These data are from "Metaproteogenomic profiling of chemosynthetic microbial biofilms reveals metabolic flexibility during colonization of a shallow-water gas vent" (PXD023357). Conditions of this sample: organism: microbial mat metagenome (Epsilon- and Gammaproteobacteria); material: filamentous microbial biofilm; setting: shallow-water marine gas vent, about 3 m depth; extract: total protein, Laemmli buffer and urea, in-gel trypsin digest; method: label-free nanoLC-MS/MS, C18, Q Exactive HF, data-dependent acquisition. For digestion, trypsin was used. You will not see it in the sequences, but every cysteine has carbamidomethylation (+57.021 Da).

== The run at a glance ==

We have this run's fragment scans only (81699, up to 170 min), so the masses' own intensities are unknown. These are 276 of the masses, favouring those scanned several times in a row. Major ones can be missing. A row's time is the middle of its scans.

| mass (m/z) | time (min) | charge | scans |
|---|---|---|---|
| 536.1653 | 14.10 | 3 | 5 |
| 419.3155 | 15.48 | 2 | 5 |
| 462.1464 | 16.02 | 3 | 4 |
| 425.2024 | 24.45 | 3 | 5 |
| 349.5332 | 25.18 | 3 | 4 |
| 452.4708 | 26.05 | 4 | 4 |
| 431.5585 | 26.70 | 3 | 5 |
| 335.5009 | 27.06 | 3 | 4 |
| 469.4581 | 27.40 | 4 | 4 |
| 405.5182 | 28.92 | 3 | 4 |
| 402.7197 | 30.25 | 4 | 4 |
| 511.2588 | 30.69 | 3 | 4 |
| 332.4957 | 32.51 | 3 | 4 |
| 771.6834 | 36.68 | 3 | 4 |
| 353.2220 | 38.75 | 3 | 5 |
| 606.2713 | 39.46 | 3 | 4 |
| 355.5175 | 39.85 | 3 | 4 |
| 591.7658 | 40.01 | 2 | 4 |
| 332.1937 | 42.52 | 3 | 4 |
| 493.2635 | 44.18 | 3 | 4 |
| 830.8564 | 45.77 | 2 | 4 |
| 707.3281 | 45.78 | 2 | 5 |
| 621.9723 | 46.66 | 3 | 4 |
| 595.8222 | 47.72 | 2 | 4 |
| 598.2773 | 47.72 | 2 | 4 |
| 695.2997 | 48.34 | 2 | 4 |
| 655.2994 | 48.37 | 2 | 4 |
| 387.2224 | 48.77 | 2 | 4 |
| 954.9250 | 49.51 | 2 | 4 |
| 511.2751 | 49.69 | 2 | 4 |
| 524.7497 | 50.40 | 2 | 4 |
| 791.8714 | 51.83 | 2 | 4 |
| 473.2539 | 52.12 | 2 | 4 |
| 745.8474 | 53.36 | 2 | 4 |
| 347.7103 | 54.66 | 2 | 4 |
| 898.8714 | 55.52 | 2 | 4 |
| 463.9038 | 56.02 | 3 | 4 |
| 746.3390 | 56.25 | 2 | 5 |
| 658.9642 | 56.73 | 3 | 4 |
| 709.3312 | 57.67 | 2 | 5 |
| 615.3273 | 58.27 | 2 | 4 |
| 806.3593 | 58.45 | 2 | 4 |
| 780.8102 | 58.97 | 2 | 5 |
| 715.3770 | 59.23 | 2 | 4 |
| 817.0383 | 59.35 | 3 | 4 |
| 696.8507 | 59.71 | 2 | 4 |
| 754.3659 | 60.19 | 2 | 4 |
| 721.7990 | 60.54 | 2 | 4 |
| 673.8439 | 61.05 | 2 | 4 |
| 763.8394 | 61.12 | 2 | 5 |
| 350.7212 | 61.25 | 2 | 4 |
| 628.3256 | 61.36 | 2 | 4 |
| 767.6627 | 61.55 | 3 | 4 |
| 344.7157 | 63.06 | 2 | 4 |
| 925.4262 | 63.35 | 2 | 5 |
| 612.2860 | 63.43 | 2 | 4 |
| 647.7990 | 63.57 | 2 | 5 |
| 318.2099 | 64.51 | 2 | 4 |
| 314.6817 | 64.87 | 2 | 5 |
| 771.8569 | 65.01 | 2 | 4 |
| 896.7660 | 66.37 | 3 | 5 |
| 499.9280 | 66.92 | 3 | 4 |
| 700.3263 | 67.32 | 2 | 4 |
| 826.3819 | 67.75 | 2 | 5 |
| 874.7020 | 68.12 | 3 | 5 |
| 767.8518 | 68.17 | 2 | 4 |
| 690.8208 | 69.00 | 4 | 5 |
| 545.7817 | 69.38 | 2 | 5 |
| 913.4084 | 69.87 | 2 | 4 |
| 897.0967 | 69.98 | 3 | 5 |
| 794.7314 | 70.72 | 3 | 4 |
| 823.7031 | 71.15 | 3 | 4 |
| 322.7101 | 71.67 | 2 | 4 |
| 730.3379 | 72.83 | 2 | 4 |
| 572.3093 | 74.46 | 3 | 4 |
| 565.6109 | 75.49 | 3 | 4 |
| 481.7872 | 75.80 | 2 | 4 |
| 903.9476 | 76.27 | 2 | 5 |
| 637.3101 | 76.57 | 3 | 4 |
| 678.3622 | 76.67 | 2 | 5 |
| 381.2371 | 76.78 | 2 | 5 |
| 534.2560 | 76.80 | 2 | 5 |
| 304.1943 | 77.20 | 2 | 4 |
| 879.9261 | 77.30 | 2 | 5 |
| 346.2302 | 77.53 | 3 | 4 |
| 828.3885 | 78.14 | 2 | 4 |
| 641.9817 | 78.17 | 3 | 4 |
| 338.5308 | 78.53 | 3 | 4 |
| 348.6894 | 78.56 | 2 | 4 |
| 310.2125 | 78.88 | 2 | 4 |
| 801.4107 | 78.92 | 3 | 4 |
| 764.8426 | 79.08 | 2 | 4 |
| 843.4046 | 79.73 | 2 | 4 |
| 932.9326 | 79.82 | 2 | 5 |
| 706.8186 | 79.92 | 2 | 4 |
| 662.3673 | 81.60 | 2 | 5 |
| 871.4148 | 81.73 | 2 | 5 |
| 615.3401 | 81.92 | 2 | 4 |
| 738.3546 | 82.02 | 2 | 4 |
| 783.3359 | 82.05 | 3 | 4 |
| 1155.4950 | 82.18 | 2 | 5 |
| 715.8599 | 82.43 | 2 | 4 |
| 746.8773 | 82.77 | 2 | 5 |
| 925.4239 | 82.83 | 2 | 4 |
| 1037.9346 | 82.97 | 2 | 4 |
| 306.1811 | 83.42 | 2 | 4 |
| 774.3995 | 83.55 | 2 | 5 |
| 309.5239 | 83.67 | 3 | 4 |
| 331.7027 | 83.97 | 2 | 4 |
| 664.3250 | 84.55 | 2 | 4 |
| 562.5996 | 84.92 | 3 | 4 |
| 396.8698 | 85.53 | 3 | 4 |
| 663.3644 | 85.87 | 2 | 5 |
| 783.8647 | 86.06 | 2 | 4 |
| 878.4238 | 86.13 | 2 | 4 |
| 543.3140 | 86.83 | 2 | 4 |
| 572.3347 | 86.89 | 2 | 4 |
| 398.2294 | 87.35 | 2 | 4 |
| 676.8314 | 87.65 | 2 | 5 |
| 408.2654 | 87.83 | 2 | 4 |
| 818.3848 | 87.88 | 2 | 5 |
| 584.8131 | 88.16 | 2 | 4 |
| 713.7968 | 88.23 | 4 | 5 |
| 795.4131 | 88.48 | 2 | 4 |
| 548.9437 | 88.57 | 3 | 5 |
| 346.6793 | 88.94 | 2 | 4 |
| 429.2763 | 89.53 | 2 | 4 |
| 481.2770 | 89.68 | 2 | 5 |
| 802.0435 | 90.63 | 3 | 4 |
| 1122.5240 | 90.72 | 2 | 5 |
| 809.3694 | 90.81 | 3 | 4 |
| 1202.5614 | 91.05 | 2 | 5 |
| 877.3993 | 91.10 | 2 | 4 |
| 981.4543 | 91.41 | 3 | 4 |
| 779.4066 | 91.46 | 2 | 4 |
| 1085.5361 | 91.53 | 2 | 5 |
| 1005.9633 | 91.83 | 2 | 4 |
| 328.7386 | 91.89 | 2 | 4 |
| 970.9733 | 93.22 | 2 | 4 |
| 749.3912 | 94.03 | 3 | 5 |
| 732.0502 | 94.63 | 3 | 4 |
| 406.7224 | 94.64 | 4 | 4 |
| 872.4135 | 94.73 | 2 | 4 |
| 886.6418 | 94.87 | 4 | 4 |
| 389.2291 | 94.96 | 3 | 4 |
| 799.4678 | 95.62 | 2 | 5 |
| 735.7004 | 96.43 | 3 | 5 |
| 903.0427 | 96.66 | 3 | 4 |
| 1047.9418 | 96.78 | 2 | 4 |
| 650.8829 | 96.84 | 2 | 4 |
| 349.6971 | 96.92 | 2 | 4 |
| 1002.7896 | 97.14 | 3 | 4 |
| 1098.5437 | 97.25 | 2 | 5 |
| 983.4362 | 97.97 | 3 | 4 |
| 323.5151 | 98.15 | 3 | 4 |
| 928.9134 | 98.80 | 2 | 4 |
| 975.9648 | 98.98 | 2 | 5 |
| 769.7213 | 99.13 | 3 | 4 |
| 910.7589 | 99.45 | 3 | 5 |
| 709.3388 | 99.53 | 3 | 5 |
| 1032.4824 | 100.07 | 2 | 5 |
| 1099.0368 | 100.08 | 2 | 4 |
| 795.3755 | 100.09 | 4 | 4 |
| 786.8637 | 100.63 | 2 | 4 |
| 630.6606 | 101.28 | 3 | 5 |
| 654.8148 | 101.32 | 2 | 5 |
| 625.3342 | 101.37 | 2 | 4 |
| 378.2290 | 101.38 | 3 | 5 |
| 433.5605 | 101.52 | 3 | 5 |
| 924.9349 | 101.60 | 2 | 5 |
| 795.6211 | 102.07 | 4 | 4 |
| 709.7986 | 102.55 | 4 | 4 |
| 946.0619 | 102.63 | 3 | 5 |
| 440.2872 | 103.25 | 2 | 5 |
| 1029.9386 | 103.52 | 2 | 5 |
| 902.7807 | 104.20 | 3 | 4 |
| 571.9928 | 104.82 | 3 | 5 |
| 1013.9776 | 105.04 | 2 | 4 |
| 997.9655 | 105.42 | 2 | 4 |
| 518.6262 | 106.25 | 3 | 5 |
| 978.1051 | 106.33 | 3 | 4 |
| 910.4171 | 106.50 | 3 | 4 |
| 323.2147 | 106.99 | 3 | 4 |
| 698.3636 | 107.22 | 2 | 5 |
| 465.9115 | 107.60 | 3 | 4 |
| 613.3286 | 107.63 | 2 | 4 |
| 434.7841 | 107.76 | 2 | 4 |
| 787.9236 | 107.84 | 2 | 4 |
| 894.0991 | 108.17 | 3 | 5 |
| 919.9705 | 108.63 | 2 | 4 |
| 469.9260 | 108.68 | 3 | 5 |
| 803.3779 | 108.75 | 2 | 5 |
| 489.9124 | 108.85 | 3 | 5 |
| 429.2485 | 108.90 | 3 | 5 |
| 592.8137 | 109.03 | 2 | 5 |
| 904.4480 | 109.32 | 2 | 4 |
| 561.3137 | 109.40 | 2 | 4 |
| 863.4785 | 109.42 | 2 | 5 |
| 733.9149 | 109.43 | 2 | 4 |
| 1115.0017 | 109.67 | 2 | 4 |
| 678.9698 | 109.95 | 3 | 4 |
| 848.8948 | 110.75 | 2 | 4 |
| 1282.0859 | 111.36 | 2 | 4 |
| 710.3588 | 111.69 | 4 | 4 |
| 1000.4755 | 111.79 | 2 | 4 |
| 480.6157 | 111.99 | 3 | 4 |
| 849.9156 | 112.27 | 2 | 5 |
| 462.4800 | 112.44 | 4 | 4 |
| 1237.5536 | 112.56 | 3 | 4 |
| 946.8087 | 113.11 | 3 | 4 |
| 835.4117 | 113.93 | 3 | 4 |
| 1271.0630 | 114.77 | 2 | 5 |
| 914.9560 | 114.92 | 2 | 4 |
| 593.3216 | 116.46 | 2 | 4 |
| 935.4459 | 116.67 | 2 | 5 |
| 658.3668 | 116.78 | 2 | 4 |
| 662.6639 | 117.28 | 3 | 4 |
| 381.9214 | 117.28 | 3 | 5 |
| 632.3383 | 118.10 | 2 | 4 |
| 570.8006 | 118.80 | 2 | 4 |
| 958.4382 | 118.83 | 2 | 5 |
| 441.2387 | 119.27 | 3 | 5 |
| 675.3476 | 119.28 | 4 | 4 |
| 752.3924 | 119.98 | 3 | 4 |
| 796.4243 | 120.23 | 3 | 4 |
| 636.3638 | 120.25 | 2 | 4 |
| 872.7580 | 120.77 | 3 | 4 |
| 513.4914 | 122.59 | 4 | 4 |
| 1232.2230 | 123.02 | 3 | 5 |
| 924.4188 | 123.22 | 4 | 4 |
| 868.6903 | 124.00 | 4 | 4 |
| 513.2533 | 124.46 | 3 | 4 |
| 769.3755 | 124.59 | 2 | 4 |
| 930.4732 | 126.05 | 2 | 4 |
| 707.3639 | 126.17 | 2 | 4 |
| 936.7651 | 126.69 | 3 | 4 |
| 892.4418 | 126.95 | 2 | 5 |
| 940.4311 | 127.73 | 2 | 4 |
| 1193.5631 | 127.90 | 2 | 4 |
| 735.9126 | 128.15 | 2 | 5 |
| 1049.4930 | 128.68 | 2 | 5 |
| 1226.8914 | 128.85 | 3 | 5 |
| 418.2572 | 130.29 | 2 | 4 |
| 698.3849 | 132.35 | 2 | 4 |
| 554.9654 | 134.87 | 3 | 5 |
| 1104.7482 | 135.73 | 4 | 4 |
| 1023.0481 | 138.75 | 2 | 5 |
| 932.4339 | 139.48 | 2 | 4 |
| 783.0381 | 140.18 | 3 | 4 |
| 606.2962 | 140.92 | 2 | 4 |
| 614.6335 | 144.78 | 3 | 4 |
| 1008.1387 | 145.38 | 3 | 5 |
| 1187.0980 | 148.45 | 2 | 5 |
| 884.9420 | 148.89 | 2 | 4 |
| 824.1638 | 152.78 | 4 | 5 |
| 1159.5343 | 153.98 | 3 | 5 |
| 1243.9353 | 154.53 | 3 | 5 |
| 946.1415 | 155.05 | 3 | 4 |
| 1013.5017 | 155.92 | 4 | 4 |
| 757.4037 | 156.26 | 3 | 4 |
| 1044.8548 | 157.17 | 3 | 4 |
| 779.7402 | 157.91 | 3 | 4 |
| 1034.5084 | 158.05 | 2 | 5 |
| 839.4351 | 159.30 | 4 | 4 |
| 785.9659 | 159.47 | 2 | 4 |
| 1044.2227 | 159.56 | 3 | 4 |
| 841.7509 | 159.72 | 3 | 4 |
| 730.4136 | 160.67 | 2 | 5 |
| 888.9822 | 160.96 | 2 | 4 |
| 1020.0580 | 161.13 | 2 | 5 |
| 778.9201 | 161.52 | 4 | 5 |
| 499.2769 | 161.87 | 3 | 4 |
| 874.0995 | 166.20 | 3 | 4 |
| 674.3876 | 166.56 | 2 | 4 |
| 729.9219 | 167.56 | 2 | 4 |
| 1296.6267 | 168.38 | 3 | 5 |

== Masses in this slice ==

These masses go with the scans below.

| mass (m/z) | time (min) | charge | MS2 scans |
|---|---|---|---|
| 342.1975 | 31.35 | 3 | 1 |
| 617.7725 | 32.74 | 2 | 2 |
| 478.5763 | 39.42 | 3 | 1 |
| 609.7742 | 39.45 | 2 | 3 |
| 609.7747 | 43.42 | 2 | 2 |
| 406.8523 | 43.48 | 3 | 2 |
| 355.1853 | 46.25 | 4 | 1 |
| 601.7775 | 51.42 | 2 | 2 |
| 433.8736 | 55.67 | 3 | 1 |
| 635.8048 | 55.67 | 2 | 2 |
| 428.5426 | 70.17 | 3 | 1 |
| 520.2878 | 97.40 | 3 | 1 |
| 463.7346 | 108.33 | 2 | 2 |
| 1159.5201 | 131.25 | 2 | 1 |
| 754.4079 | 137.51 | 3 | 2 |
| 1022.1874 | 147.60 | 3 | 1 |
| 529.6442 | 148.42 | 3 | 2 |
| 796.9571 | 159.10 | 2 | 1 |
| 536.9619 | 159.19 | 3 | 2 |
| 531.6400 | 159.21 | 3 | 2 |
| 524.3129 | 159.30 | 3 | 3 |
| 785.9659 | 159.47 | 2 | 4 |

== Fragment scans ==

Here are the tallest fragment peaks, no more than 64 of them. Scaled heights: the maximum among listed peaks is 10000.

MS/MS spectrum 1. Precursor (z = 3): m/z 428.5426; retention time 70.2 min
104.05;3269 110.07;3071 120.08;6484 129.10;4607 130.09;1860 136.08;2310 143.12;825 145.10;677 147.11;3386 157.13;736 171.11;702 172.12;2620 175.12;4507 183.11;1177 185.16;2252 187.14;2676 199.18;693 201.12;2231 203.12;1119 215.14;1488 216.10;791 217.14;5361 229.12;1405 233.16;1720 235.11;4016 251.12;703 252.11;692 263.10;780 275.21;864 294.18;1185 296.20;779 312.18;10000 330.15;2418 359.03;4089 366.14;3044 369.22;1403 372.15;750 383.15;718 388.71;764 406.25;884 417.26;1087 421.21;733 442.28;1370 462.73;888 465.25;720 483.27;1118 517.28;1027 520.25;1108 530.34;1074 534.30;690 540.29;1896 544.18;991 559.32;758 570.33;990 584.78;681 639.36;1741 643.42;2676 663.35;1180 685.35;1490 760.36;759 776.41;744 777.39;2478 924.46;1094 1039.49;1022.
Matched peaks:
- imm(M), 104.05
- imm(F), 120.08
- y1-H2O, 129.10
- y1-NH3, 130.09
- y1, 147.11
- a2, 217.14
- y2, 275.21
- int. NEQ, 372.15
- y3, 406.25
- y7²⁺, 462.73
- y4-NH3, 517.28
- y8²⁺, 520.25
- y4, 534.30
- y5, 663.35
- y6-NH3, 760.36
- y6, 777.39
- y7, 924.46
- y8, 1039.49
First choice: MLDFNEQMKK - 99%

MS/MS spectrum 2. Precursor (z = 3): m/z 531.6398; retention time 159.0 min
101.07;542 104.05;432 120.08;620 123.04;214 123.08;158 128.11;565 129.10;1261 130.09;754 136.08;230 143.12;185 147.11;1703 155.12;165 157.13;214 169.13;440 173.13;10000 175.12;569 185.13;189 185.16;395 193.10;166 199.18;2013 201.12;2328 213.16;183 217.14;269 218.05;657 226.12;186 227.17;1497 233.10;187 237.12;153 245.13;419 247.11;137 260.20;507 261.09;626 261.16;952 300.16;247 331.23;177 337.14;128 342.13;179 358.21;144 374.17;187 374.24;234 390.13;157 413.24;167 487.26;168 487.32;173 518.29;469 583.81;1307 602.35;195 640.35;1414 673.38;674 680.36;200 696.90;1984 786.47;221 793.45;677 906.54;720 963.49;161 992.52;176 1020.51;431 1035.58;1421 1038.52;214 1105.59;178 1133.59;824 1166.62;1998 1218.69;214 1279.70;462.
Matched peaks: none made
First choice: unknown

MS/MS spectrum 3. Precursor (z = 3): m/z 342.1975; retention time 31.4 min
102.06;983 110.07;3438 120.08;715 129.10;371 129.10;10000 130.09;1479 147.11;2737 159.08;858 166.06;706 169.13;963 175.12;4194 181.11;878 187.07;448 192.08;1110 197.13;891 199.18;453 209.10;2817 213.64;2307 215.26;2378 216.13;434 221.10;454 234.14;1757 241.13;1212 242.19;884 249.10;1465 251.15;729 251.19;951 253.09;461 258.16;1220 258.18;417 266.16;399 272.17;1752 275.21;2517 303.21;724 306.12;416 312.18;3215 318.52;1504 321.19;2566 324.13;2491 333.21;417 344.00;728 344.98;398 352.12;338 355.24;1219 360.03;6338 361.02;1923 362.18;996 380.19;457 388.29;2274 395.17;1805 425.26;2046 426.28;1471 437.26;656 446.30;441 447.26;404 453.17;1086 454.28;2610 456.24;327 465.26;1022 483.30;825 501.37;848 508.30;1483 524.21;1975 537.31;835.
Matched peaks:
- imm(E), 102.06
- imm(H), 110.07
- y1-H2O, 129.10
- y1-NH3, 130.09
- y1, 147.11
- a2, 181.11
- b2, 209.10
- y4²⁺, 251.19
- y2-NH3, 258.18
- y2, 275.21
- b3-H2O, 306.12
- y8³⁺, 318.52
- b3, 324.13
- y3, 388.29
- b4, 395.17
- int. HDAE, 453.17
- y4, 501.37
- b5, 524.21
First choice: AHDAELLKK - 50%; AHDAELIKK - 50%
Mass alone cannot separate the I and L versions.

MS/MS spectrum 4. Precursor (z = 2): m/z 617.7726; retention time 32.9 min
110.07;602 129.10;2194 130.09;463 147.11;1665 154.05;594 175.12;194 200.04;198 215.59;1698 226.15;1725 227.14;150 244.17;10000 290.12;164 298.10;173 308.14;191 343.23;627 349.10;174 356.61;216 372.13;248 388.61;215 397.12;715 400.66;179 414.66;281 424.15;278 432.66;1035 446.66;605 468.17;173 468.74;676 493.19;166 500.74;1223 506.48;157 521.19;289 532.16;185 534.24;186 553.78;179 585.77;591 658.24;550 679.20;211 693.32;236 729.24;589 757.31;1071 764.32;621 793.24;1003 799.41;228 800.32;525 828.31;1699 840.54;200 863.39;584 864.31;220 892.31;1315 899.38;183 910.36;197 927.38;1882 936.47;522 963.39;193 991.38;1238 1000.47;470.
Matched peaks:
- imm(H), 110.07
- y1-H2O, 129.10
- y1-NH3, 130.09
- y1, 147.11
- y2-H2O, 226.15
- y2-NH3, 227.14
- y2, 244.17
- int. HC, 298.10
- b3-CH4SO, 308.14
- y3, 343.23
- b3, 372.13
- b6-NH3²⁺, 388.61
- b6²⁺, 397.12
- b7²⁺, 446.66
- b4-CH4SO, 468.17
- y8-CH4SO²⁺, 468.74
- y8²⁺, 500.74
- int. CM[Oxidation]NV, 521.19
- b4, 532.16
- prec-CH4SO²⁺, 585.77
- b5, 679.20
- b6-CH4SO, 729.24
- b6, 793.24
- y7-CH4SO, 799.41
- b7-CH4SO, 828.31
- a7, 864.31
- b7, 892.31
- b8-CH4SO, 927.38
- y8-CH4SO, 936.47
- a8, 963.39
- b8, 991.38
- y8, 1000.47
First choice: SM[Oxidation]HCM[Oxidation]NVVPK - 99%

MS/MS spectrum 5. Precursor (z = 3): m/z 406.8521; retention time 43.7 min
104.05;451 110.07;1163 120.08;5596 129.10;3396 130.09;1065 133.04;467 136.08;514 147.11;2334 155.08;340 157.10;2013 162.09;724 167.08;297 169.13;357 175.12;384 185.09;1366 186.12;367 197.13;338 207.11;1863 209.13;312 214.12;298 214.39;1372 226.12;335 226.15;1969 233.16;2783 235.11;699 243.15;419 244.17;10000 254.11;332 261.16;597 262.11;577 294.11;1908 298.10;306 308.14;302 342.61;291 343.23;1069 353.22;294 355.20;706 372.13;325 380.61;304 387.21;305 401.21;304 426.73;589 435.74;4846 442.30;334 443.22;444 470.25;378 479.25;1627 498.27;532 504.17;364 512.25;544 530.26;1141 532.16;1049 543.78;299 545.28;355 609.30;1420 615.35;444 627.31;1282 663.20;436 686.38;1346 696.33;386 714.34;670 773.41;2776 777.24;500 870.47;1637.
Compared with scan 4, the neutral mass is about 16.00 Da lighter. Recurring here: that scan's b3, b4, y1, y2 and y3. Moved by the same mass: that scan's b5 to 663.20, b6 to 777.24.
Matched peaks:
- imm(M), 104.05
- imm(H), 110.07
- y1-H2O, 129.10
- y1-NH3, 130.09
- imm(C(cam)), 133.04
- y1, 147.11
- y2-H2O, 226.15
- y2, 244.17
- b3-CH4SO, 308.14
- y3, 343.23
- b3, 372.13
- b6-NH3²⁺, 380.61
- y4, 442.30
- a4, 504.17
- b4, 532.16
- b5, 663.20
- b6, 777.24
First choice: SM[Oxidation]HCMNVVPK - 95%

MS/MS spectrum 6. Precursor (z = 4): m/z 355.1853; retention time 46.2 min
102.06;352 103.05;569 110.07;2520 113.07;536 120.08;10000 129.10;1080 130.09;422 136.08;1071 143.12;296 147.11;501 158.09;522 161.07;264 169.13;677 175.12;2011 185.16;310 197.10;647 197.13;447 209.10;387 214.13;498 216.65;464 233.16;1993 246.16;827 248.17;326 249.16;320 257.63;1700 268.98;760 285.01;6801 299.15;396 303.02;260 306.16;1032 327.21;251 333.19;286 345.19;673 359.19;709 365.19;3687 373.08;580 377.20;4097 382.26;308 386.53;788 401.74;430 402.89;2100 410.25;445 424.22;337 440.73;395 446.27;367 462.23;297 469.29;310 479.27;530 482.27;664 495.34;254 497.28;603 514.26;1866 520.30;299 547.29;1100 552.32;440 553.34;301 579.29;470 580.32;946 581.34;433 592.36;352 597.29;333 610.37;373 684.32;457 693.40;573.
Matched peaks:
- imm(H), 110.07
- imm(F), 120.08
- y1-NH3, 158.09
- int. PV-CO, 169.13
- y1, 175.12
- int. PV, 197.13
- int. HA, 209.10
- int. GR, 214.13
- a2, 233.16
- y4²⁺, 257.63
- y2, 306.16
- int. IGR, 327.21
- y3, 377.20
- y10³⁺, 386.53
- int. GRPV, 410.25
- y11³⁺, 424.22
- y4, 514.26
- y10-CH4SO²⁺, 547.29
- y10²⁺, 579.29
- y5-CH4SO, 597.29
- y6-CH4SO, 684.32
First choice: FIGRPVSM[Oxidation]HAMR - 99%

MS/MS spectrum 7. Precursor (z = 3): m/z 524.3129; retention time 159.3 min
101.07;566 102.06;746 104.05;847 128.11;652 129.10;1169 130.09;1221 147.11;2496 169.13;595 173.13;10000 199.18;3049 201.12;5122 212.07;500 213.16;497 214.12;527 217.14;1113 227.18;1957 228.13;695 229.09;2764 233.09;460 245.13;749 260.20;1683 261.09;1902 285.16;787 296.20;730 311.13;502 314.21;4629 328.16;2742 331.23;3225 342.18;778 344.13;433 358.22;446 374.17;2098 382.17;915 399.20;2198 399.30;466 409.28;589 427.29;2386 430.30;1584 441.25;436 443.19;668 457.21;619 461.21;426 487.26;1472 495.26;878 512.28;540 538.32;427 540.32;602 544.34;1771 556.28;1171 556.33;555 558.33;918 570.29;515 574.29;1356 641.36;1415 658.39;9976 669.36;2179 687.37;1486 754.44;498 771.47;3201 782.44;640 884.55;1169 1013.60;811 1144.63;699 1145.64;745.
Matched peaks:
- imm(E), 102.06
- imm(M), 104.05
- y1-H2O, 129.10
- y1-NH3, 130.09
- y1, 147.11
- a2, 173.13
- int. II-CO, 199.18
- b2, 201.12
- int. VI, 213.16
- int. NV, 214.12
- int. IM-CO, 217.14
- int. II, 227.18
- int. IN, 228.13
- int. NN, 229.09
- int. ME-CO, 233.09
- int. IM, 245.13
- y2, 260.20
- int. ME, 261.09
- int. NVA, 285.16
- b3-H2O, 296.20
- b3, 314.21
- int. NNV, 328.16
- y3, 331.23
- int. INN, 342.18
- int. IIM, 358.22
- int. IME, 374.17
- int. NNVA, 399.20
- a4, 399.30
- b4-H2O, 409.28
- b4, 427.29
- y4, 430.30
- int. INNV, 441.25
- int. IIME, 487.26
- b5-H2O, 540.32
- y5, 544.34
- b5, 558.33
- y6-NH3, 641.36
- y6, 658.39
- b6-H2O, 669.36
- b6, 687.37
- y7-NH3, 754.44
- y7, 771.47
- b7-H2O, 782.44
- y8, 884.55
- y9, 1013.60
- y10, 1144.63
- y10 isotope, 1145.64
First choice: TVIIMELINNVALK - 99%

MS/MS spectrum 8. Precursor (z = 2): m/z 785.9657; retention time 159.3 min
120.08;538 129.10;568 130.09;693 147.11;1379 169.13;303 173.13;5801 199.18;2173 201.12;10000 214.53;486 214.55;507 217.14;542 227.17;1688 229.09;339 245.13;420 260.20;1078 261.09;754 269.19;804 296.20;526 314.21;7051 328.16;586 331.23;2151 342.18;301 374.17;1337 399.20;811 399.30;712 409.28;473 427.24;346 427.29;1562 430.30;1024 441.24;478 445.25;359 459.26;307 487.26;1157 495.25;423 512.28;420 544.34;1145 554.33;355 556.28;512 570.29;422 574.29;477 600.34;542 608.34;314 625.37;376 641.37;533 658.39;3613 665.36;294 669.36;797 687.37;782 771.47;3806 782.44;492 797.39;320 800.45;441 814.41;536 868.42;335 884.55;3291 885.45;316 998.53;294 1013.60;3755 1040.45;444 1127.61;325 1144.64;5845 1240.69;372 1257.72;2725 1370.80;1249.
Same neutral mass as scan 7, in a different charge state and at about the same time. The peaks in common include that scan's y3, y4, y5, y6, y7, y8, y9 and y10.
Matched peaks:
- y1-H2O, 129.10
- y1-NH3, 130.09
- y1, 147.11
- a2, 173.13
- int. II-CO, 199.18
- b2, 201.12
- int. IM-CO, 217.14
- int. II, 227.17
- int. NN, 229.09
- int. IM, 245.13
- y2, 260.20
- int. ME, 261.09
- b3-H2O, 296.20
- b3, 314.21
- int. NNV, 328.16
- y3, 331.23
- int. INN, 342.18
- int. IME, 374.17
- int. NNVA, 399.20
- a4, 399.30
- b4-H2O, 409.28
- b4, 427.29
- y4, 430.30
- int. INNV, 441.24
- int. IIME, 487.26
- y5, 544.34
- y6-NH3, 641.37
- y6, 658.39
- b6-H2O, 669.36
- b6, 687.37
- y7, 771.47
- b7-H2O, 782.44
- b7, 800.45
- y8, 884.55
- y9, 1013.60
- y10-NH3, 1127.61
- y10, 1144.64
- b11, 1240.69
- y11, 1257.72
- y12, 1370.80
First choice: TVIIMELINNVALK - 99%

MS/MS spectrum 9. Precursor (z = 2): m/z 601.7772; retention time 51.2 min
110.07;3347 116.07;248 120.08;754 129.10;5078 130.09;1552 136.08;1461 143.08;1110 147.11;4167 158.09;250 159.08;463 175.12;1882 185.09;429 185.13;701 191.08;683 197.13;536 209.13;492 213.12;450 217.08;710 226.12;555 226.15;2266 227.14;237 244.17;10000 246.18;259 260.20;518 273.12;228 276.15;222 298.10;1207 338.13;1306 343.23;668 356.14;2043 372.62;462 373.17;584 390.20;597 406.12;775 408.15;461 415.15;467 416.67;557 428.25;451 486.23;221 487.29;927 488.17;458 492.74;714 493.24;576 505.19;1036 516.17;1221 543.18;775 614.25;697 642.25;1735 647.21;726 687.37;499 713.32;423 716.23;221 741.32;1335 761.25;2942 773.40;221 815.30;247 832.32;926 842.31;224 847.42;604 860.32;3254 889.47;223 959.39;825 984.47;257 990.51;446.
Compared with scan 5, this peptide measures about 15.99 Da lighter. Shared peaks include that scan's y1, y2 and y3. Shifted by that mass: that scan's b3 to 356.14, b4 to 516.17, b5 to 647.21, b6 to 761.25.
Matched peaks:
- imm(H), 110.07
- y1-H2O, 129.10
- y1-NH3, 130.09
- y1, 147.11
- a2, 191.08
- int. VP, 197.13
- y2-H2O, 226.15
- y2-NH3, 227.14
- y2, 244.17
- int. HC, 298.10
- b3-H2O, 338.13
- y3, 343.23
- b3, 356.14
- b6-NH3²⁺, 372.62
- int. CMN, 406.12
- a4, 488.17
- y8²⁺, 492.74
- int. CMNV, 505.19
- b4, 516.17
- int. HCMN, 543.18
- b5, 647.21
- b6, 761.25
- a7, 832.32
- b7-H2O, 842.31
- y7, 847.42
- b7, 860.32
- b8, 959.39
- y8, 984.47
First choice: SMHCMNVVPK - 99%

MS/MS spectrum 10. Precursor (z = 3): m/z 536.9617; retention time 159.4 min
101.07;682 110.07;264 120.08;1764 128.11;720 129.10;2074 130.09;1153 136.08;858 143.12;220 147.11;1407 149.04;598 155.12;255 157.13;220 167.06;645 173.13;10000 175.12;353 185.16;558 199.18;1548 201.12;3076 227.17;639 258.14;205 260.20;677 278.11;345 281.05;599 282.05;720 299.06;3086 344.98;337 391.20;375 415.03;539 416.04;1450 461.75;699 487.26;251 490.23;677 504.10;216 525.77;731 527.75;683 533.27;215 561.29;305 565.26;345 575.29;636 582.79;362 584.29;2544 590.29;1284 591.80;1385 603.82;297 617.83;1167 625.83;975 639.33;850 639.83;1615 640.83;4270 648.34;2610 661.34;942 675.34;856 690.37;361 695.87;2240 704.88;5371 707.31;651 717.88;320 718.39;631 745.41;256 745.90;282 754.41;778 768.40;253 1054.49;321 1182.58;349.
Matched peaks:
- y1-H2O, 129.10
- y1-NH3, 130.09
- y1, 147.11
- a2, 173.13
- int. II-CO, 199.18
- b2, 201.12
- int. II, 227.17
- y2, 260.20
- y10-H2O²⁺, 582.79
- y10²⁺, 591.80
- y11-H2O²⁺, 639.33
- y11²⁺, 648.34
- y12-H2O²⁺, 695.87
- y12²⁺, 704.88
- b6-H2O, 707.31
- y13-H2O²⁺, 745.41
- y13-NH3²⁺, 745.90
- y13²⁺, 754.41
- y10, 1182.58
First choice: TVIIMELINNVALK, carrying a calcium ion in place of two protons (+37.947 Da) at an undetermined site - 40%

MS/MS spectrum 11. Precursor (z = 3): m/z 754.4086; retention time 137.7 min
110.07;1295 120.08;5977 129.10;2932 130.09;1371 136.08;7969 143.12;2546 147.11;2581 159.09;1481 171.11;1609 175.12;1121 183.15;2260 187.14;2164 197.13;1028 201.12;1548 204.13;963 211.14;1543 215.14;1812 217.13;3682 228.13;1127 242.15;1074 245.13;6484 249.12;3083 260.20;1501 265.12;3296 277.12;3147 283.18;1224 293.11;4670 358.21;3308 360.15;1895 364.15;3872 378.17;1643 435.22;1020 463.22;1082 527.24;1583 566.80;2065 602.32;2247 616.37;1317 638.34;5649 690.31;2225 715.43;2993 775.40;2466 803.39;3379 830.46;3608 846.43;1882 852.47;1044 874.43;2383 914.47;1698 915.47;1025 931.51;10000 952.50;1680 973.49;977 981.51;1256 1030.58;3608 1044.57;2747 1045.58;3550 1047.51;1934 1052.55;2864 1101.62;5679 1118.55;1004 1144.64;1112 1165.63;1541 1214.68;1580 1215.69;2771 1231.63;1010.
Matched peaks:
- imm(F), 120.08
- y1-H2O, 129.10
- y1-NH3, 130.09
- imm(Y), 136.08
- int. AV-CO, 143.12
- y1, 147.11
- int. AV, 171.11
- int. PI-CO, 183.15
- int. VT, 201.12
- int. PI, 211.14
- a2, 217.13
- int. NL, 228.13
- b2, 245.13
- y2, 260.20
- int. PGK, 283.18
- b3, 358.21
- int. DYIA, 463.22
- int. PGKED, 527.24
- y5, 616.37
- int. PGKEDY, 690.31
- y6, 715.43
- y7, 830.46
- y8-NH3, 914.47
- y8, 931.51
- y17²⁺, 952.50
- y9, 1030.58
- b9, 1047.51
- y10, 1101.62
- b11, 1231.63
First choice: FPIPGKEDYIAVTDVNLEIK - 99%

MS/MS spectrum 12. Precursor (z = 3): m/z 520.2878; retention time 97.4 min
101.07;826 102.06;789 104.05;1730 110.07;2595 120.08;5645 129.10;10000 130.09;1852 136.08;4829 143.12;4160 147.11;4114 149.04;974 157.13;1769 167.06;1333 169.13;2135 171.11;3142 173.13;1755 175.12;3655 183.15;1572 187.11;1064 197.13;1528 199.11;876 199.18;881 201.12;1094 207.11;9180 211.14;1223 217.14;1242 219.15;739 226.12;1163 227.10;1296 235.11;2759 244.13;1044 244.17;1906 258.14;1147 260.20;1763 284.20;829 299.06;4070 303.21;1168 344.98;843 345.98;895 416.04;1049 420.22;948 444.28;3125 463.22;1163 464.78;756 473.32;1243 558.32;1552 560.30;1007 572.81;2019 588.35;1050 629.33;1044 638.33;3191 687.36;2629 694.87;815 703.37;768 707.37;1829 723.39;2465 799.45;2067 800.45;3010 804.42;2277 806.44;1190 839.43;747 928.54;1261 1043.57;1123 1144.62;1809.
Matched peaks:
- imm(E), 102.06
- imm(M), 104.05
- y1-H2O, 129.10
- y1-NH3, 130.09
- a2, 143.12
- y1, 147.11
- b2, 171.11
- y2, 260.20
- b3, 284.20
- y4, 444.28
- y8²⁺, 464.78
- y5, 558.32
- y10²⁺, 572.81
- y11-H2O²⁺, 629.33
- y11²⁺, 638.33
- y6, 687.36
- y12²⁺, 694.87
- y13²⁺, 723.39
- y7, 800.45
- y8, 928.54
- y9, 1043.57
- y10, 1144.62
First choice: LGIMTDKIENPSLK - 99%

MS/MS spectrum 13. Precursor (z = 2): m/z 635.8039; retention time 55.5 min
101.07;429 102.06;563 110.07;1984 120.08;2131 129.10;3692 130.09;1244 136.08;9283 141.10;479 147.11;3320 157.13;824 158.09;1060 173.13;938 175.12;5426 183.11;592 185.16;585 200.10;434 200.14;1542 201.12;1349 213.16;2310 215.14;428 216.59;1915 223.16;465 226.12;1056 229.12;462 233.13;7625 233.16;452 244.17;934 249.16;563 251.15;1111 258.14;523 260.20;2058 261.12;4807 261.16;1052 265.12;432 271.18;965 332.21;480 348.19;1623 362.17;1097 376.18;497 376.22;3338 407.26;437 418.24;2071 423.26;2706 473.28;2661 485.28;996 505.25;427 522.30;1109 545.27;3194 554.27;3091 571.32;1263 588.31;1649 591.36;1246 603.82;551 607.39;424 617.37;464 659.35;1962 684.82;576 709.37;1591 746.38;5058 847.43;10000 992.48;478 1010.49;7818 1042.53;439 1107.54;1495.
Matched peaks: none made
First choice: no reliable match

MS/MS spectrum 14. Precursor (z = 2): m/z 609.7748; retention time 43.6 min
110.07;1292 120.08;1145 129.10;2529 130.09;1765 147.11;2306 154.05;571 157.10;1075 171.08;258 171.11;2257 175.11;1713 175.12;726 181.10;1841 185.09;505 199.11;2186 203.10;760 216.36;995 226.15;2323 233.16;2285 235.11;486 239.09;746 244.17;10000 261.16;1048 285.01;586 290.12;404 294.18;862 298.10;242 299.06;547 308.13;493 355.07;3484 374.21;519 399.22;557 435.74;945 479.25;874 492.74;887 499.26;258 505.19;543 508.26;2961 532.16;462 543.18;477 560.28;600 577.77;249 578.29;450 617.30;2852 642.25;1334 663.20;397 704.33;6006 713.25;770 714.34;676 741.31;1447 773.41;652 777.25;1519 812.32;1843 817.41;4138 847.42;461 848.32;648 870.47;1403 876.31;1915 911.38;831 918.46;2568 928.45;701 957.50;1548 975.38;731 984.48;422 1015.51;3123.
Same neutral mass as scan 5, at another charge and at about the same time. The peaks in common include that scan's b4, b5, b6, y1 and y2.
Matched peaks:
- imm(H), 110.07
- y1-H2O, 129.10
- y1-NH3, 130.09
- y1, 147.11
- b2-CH4SO, 171.08
- y2-H2O, 226.15
- y2, 244.17
- b3-CH4SO, 308.13
- y8²⁺, 492.74
- int. CMNV, 505.19
- b4, 532.16
- int. HCMN, 543.18
- prec-CH4SO²⁺, 577.77
- b5, 663.20
- b6, 777.25
- b7-CH4SO, 812.32
- y7, 847.42
- a7, 848.32
- b7, 876.31
- b8-CH4SO, 911.38
- b8, 975.38
- y8, 984.48
First choice: SM[Oxidation]HCMNVVPK - 99%

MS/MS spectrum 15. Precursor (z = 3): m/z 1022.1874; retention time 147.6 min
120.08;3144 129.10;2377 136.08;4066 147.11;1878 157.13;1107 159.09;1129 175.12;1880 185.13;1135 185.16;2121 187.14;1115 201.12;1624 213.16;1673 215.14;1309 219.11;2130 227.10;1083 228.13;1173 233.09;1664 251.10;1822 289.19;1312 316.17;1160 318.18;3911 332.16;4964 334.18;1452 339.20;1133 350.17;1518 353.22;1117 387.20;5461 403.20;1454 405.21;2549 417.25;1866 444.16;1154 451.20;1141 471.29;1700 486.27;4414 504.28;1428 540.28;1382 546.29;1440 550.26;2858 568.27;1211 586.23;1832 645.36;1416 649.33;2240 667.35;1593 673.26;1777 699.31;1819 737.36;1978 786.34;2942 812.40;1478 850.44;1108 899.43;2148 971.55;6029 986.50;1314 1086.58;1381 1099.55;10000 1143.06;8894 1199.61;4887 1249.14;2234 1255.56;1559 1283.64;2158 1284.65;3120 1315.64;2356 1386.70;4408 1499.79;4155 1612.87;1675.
Matched peaks:
- imm(F), 120.08
- y1-H2O, 129.10
- imm(Y), 136.08
- y1, 147.11
- int. AI-CO, 157.13
- imm(W), 159.09
- int. AI, 185.13
- int. VI-CO, 185.16
- y2-NH3, 201.12
- int. VI, 213.16
- int. FA, 219.11
- int. PE, 227.10
- b2-H2O, 233.09
- b2, 251.10
- y3, 289.19
- int. SVF-H2O, 316.17
- int. VFA, 318.18
- b3-H2O, 332.16
- int. SVF, 334.18
- b3, 350.17
- int. SVFA, 405.21
- y4, 417.25
- int. PEGC, 444.16
- a5, 540.28
- y5, 546.29
- b5-H2O, 550.26
- b5, 568.27
- int. PEGCAA, 586.23
- y6, 645.36
- b6-H2O, 649.33
- b6, 667.35
- y9, 971.55
- y18²⁺, 986.50
- y10, 1086.58
- y20²⁺, 1099.55
- y21²⁺, 1143.06
- y22²⁺, 1199.61
- y23²⁺, 1249.14
- y12, 1386.70
- y13, 1499.79
- y14, 1612.87
First choice: YSVFAVISPEGCAAILWNDPSK[Methyl]VEQAAK - 85%

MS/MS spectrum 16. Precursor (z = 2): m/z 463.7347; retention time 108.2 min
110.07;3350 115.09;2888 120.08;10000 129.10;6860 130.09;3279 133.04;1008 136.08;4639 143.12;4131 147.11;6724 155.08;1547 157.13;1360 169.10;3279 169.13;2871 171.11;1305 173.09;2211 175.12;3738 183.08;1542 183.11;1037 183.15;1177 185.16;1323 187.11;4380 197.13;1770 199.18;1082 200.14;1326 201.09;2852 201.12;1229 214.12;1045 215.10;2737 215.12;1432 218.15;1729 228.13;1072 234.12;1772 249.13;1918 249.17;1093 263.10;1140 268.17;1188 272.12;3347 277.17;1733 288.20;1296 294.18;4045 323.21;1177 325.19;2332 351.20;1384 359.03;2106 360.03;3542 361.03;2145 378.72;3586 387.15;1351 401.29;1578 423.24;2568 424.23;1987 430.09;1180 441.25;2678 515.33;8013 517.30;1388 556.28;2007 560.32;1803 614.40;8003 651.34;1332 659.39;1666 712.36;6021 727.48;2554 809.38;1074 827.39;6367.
Matched peaks:
- imm(F), 120.08
- y1-H2O, 129.10
- y1-NH3, 130.09
- y1, 147.11
- a2, 187.11
- b2, 215.10
- b3, 272.12
- y2, 294.18
- int. N[Deamidated]GVD, 387.15
- y3-H2O, 423.24
- y3, 441.25
- y4, 556.28
- y6, 712.36
- y7-H2O, 809.38
- y7, 827.39
First choice: VN[Deamidated]GVDFFK - 99%

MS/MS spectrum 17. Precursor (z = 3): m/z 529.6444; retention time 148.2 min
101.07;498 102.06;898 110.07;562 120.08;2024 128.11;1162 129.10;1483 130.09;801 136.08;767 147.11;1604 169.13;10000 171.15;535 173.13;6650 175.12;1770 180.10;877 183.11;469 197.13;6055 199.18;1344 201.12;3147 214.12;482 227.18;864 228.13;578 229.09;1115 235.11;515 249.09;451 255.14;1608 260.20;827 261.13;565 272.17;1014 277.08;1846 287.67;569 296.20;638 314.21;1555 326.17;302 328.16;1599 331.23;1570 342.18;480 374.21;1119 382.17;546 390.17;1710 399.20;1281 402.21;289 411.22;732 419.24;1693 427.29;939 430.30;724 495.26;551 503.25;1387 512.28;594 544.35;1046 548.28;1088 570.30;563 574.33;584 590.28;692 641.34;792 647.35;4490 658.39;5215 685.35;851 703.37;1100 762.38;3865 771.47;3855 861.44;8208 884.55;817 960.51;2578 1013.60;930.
Relative to scan 7, this peptide measures about 15.99 Da heavier. Recurring here: scan 7's y2, y3, y4, y5, y6, y7, y8 and y9. Moved by the same mass: that scan's b5 to 574.33, b6 to 703.37.
Matched peaks:
- imm(E), 102.06
- y1-H2O, 129.10
- y1-NH3, 130.09
- y1, 147.11
- a2, 173.13
- b2-H2O, 183.11
- b2, 201.12
- y2, 260.20
- b3-H2O, 296.20
- b3, 314.21
- int. NNV, 328.16
- y3, 331.23
- int. INN, 342.18
- int. IIM[Oxidation], 374.21
- int. IM[Oxidation]E, 390.17
- int. NNVA, 399.20
- b4, 427.29
- y4, 430.30
- int. IIM[Oxidation]E, 503.25
- y5, 544.35
- b5, 574.33
- y6, 658.39
- b6-H2O, 685.35
- b6, 703.37
- y7, 771.47
- y8, 884.55
- y9, 1013.60
First choice: TVIIM[Oxidation]ELINNVALK - 99%

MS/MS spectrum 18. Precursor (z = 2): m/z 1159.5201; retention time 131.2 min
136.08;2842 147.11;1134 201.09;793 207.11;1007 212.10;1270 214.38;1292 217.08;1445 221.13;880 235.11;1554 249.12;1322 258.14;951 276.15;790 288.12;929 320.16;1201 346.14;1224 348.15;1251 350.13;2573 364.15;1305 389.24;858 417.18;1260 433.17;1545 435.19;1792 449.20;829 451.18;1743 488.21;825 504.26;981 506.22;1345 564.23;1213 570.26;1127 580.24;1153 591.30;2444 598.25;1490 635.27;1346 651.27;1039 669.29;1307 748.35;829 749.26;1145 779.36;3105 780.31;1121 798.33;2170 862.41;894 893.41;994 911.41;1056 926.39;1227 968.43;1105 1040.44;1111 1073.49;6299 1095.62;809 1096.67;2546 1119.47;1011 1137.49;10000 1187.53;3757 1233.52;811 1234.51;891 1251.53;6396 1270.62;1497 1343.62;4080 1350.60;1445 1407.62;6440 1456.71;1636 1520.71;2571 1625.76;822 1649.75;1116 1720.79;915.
Matched peaks:
- imm(Y), 136.08
- y1, 147.11
- int. AT[Formyl], 201.09
- a2, 207.11
- int. NP, 212.10
- int. DT, 217.08
- int. TF-CO, 221.13
- b2, 235.11
- int. TF, 249.12
- y2-H2O, 258.14
- y2, 276.15
- int. ADT, 288.12
- int. TFA, 320.16
- int. DTF-H2O, 346.14
- int. FAT[Formyl], 348.15
- b3, 350.13
- int. DTF, 364.15
- y3, 389.24
- b4-H2O, 433.17
- int. ADTF, 435.19
- int. TFAT[Formyl], 449.20
- b4, 451.18
- y4, 504.26
- a5, 570.26
- b5-H2O, 580.24
- y5, 591.30
- b5, 598.25
- b6-H2O, 651.27
- b6, 669.29
- y7, 779.36
- b7, 798.33
- b8-H2O, 893.41
- b8, 911.41
- y8, 926.39
- b9, 968.43
- y9, 1040.44
- y10-CH4SO, 1073.49
- y10-H2O, 1119.47
- y10, 1137.49
- y11-CH4SO, 1187.53
- y11-H2O, 1233.52
- y11-NH3, 1234.51
- y11, 1251.53
- y13-CH4SO, 1343.62
- y12, 1350.60
- y13, 1407.62
- y14-CH4SO, 1456.71
- y14, 1520.71
- y15, 1649.75
- y16, 1720.79
First choice: YADTFAT[Formyl]LGVNPNM[Oxidation]GMSDLEK - 45%; YADTFT[Formyl]ALGVNPNM[Oxidation]GMSDLEK - 30%
These differ by one swap of neighbours.

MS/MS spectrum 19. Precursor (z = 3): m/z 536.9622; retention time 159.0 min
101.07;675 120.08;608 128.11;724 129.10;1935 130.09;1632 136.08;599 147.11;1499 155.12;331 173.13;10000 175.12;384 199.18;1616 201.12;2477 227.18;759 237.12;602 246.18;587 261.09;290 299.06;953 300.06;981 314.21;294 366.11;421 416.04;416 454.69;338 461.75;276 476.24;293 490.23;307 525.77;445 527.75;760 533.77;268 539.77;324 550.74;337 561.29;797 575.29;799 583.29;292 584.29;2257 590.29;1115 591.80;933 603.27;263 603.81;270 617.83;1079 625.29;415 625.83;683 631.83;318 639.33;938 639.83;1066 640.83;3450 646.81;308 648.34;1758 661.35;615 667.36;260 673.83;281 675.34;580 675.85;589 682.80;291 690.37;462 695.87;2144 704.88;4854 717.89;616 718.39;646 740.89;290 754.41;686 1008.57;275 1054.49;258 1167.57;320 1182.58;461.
Matched peaks:
- y1-H2O, 129.10
- y1-NH3, 130.09
- y1, 147.11
- a2, 173.13
- int. II-CO, 199.18
- b2, 201.12
- int. II, 227.18
- b3, 314.21
- y10-NH3²⁺, 583.29
- y10²⁺, 591.80
- y11-H2O²⁺, 639.33
- y11-NH3²⁺, 639.83
- y11²⁺, 648.34
- y12-H2O²⁺, 695.87
- y12²⁺, 704.88
- y13²⁺, 754.41
- y10, 1182.58
First choice: TVIIMELINNVALK, carrying a calcium ion in place of two protons (+37.947 Da) at an undetermined site - 40%

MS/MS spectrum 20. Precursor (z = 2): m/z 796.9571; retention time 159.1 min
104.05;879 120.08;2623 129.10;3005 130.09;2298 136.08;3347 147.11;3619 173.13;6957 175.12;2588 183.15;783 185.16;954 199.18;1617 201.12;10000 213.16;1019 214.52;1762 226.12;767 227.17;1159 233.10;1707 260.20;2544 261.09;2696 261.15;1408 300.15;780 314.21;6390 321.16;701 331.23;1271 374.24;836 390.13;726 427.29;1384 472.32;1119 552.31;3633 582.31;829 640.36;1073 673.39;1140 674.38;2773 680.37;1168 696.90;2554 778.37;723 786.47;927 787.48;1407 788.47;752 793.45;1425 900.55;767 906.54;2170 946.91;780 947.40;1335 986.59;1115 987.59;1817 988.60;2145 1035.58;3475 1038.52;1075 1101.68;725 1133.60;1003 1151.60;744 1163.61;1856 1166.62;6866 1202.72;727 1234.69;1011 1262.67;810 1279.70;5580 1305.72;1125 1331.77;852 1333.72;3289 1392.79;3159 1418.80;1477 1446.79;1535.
Matched peaks: none made
First choice: no peptide assigned

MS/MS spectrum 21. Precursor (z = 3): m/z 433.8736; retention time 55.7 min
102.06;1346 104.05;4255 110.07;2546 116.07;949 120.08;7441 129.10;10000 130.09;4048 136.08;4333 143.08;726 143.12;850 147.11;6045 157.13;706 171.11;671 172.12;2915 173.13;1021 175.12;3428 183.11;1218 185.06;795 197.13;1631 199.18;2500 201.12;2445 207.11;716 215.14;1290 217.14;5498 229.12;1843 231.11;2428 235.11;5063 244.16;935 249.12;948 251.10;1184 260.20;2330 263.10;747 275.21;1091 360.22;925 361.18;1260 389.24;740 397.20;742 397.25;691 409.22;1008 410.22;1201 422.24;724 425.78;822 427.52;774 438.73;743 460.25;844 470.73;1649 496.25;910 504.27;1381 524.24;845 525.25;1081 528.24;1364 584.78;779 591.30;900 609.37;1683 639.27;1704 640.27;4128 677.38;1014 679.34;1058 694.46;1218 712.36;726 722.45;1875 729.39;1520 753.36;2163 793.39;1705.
Against scan 1, this peptide measures about 15.99 Da heavier. The peaks in common include that scan's y1 and y2. Shifted by that mass, divided by the ion's charge: that scan's y3 to 422.24, y5 to 679.34, y6 to 793.39, y7²⁺ to 470.73, y8²⁺ to 528.24.
Matched peaks:
- imm(E), 102.06
- imm(M), 104.05
- imm(F), 120.08
- y1-H2O, 129.10
- y1-NH3, 130.09
- y1, 147.11
- a2, 217.14
- y2, 275.21
- y6²⁺, 397.20
- y3, 422.24
- y7-CH4SO²⁺, 438.73
- y7²⁺, 470.73
- y8-CH4SO²⁺, 496.25
- y8²⁺, 528.24
- y9²⁺, 584.78
- y5, 679.34
- y6-CH4SO, 729.39
- y6, 793.39
First choice: MLDFNEQM[Oxidation]KK - 99%

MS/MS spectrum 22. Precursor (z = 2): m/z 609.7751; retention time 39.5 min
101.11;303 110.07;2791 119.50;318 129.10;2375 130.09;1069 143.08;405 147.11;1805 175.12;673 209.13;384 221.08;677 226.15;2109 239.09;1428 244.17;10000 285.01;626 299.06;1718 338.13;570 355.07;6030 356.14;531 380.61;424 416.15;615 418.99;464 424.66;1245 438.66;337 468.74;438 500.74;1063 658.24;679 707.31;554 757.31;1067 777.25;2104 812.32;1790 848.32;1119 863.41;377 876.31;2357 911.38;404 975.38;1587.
The same precursor as scan 14, but 4 min earlier. A modification may sit on another residue here, which would move the fragments between the two sites. Shared peaks include scan 14's b6, b7, b8, y1 and y2.
Matched peaks:
- imm(K), 101.11
- imm(H), 110.07
- y1-H2O, 129.10
- y1-NH3, 130.09
- y1, 147.11
- y2-H2O, 226.15
- y2, 244.17
- b3-H2O, 338.13
- b3, 356.14
- b6-NH3²⁺, 380.61
- b7²⁺, 438.66
- y8-CH4SO²⁺, 468.74
- y8²⁺, 500.74
- b6, 777.25
- b7-CH4SO, 812.32
- a7, 848.32
- y7, 863.41
- b7, 876.31
- b8-CH4SO, 911.38
- b8, 975.38
First choice: SMHCM[Oxidation]NVVPK - 99%

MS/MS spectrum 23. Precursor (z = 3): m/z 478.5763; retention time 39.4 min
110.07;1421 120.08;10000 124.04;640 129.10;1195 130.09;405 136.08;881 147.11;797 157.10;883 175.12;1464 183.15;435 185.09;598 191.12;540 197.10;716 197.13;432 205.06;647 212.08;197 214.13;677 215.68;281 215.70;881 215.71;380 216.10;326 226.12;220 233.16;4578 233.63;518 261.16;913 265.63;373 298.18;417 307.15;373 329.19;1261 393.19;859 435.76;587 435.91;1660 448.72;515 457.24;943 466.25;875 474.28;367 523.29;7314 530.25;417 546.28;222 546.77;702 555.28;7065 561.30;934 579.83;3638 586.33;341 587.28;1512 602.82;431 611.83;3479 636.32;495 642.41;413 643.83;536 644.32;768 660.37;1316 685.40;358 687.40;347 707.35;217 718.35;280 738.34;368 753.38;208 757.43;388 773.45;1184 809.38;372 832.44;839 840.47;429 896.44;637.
Against scan 6, this peptide measures about 15.99 Da heavier. Recurring here: that scan's y1. Moved by the same mass, divided by the ion's charge: scan 6's y3 to 393.19, y4 to 530.25, y4²⁺ to 265.63, y10²⁺ to 587.28.
Matched peaks:
- imm(H), 110.07
- imm(F), 120.08
- y1, 175.12
- a2, 233.16
- y4-CH4SO²⁺, 233.63
- b2, 261.16
- y4²⁺, 265.63
- y3-CH4SO, 329.19
- y3, 393.19
- prec-CH4SO³⁺, 457.24
- y4-CH4SO, 466.25
- b4, 474.28
- y4, 530.25
- y10-CH4SO²⁺, 555.28
- y10²⁺, 587.28
- y11-CH4SO²⁺, 611.83
- y11²⁺, 643.83
- y11²⁺ isotope, 644.32
- b7, 757.43
- b8-CH4SO, 840.47
- y8-CH4SO, 896.44
First choice: FIGRPVSM[Oxidation]HAM[Oxidation]R - 99%

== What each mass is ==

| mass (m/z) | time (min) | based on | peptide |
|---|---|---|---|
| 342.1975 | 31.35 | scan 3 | AHDAELLKK (I or L uncertain) |
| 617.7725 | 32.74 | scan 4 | SM[Oxidation]HCM[Oxidation]NVVPK |
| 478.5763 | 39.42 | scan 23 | FIGRPVSM[Oxidation]HAM[Oxidation]R |
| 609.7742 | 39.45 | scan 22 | SMHCM[Oxidation]NVVPK |
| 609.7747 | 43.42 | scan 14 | SM[Oxidation]HCMNVVPK |
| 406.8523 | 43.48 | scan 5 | SM[Oxidation]HCMNVVPK |
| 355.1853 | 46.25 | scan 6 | FIGRPVSM[Oxidation]HAMR |
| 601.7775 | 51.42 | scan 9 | SMHCMNVVPK |
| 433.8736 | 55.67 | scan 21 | MLDFNEQM[Oxidation]KK |
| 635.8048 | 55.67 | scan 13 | no label |
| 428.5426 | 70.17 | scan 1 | MLDFNEQMKK |
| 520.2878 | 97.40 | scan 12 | LGIMTDKIENPSLK |
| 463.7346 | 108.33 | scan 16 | VN[Deamidated]GVDFFK |
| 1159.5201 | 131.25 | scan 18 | YADTFAT[Formyl]LGVNPNM[Oxidation]GMSDLEK (only a guess) |
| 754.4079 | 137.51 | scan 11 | FPIPGKEDYIAVTDVNLEIK |
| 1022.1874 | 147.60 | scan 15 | YSVFAVISPEGCAAILWNDPSK[Methyl]VEQAAK |
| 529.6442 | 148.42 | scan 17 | TVIIM[Oxidation]ELINNVALK |
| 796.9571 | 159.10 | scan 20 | no label |
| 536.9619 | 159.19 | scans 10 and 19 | TVIIMELINNVALK with a calcium ion in place of two protons (+37.947 Da); the site is not settled (only a guess) |
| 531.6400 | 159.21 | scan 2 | no label |
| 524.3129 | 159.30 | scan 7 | TVIIMELINNVALK |
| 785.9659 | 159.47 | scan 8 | TVIIMELINNVALK |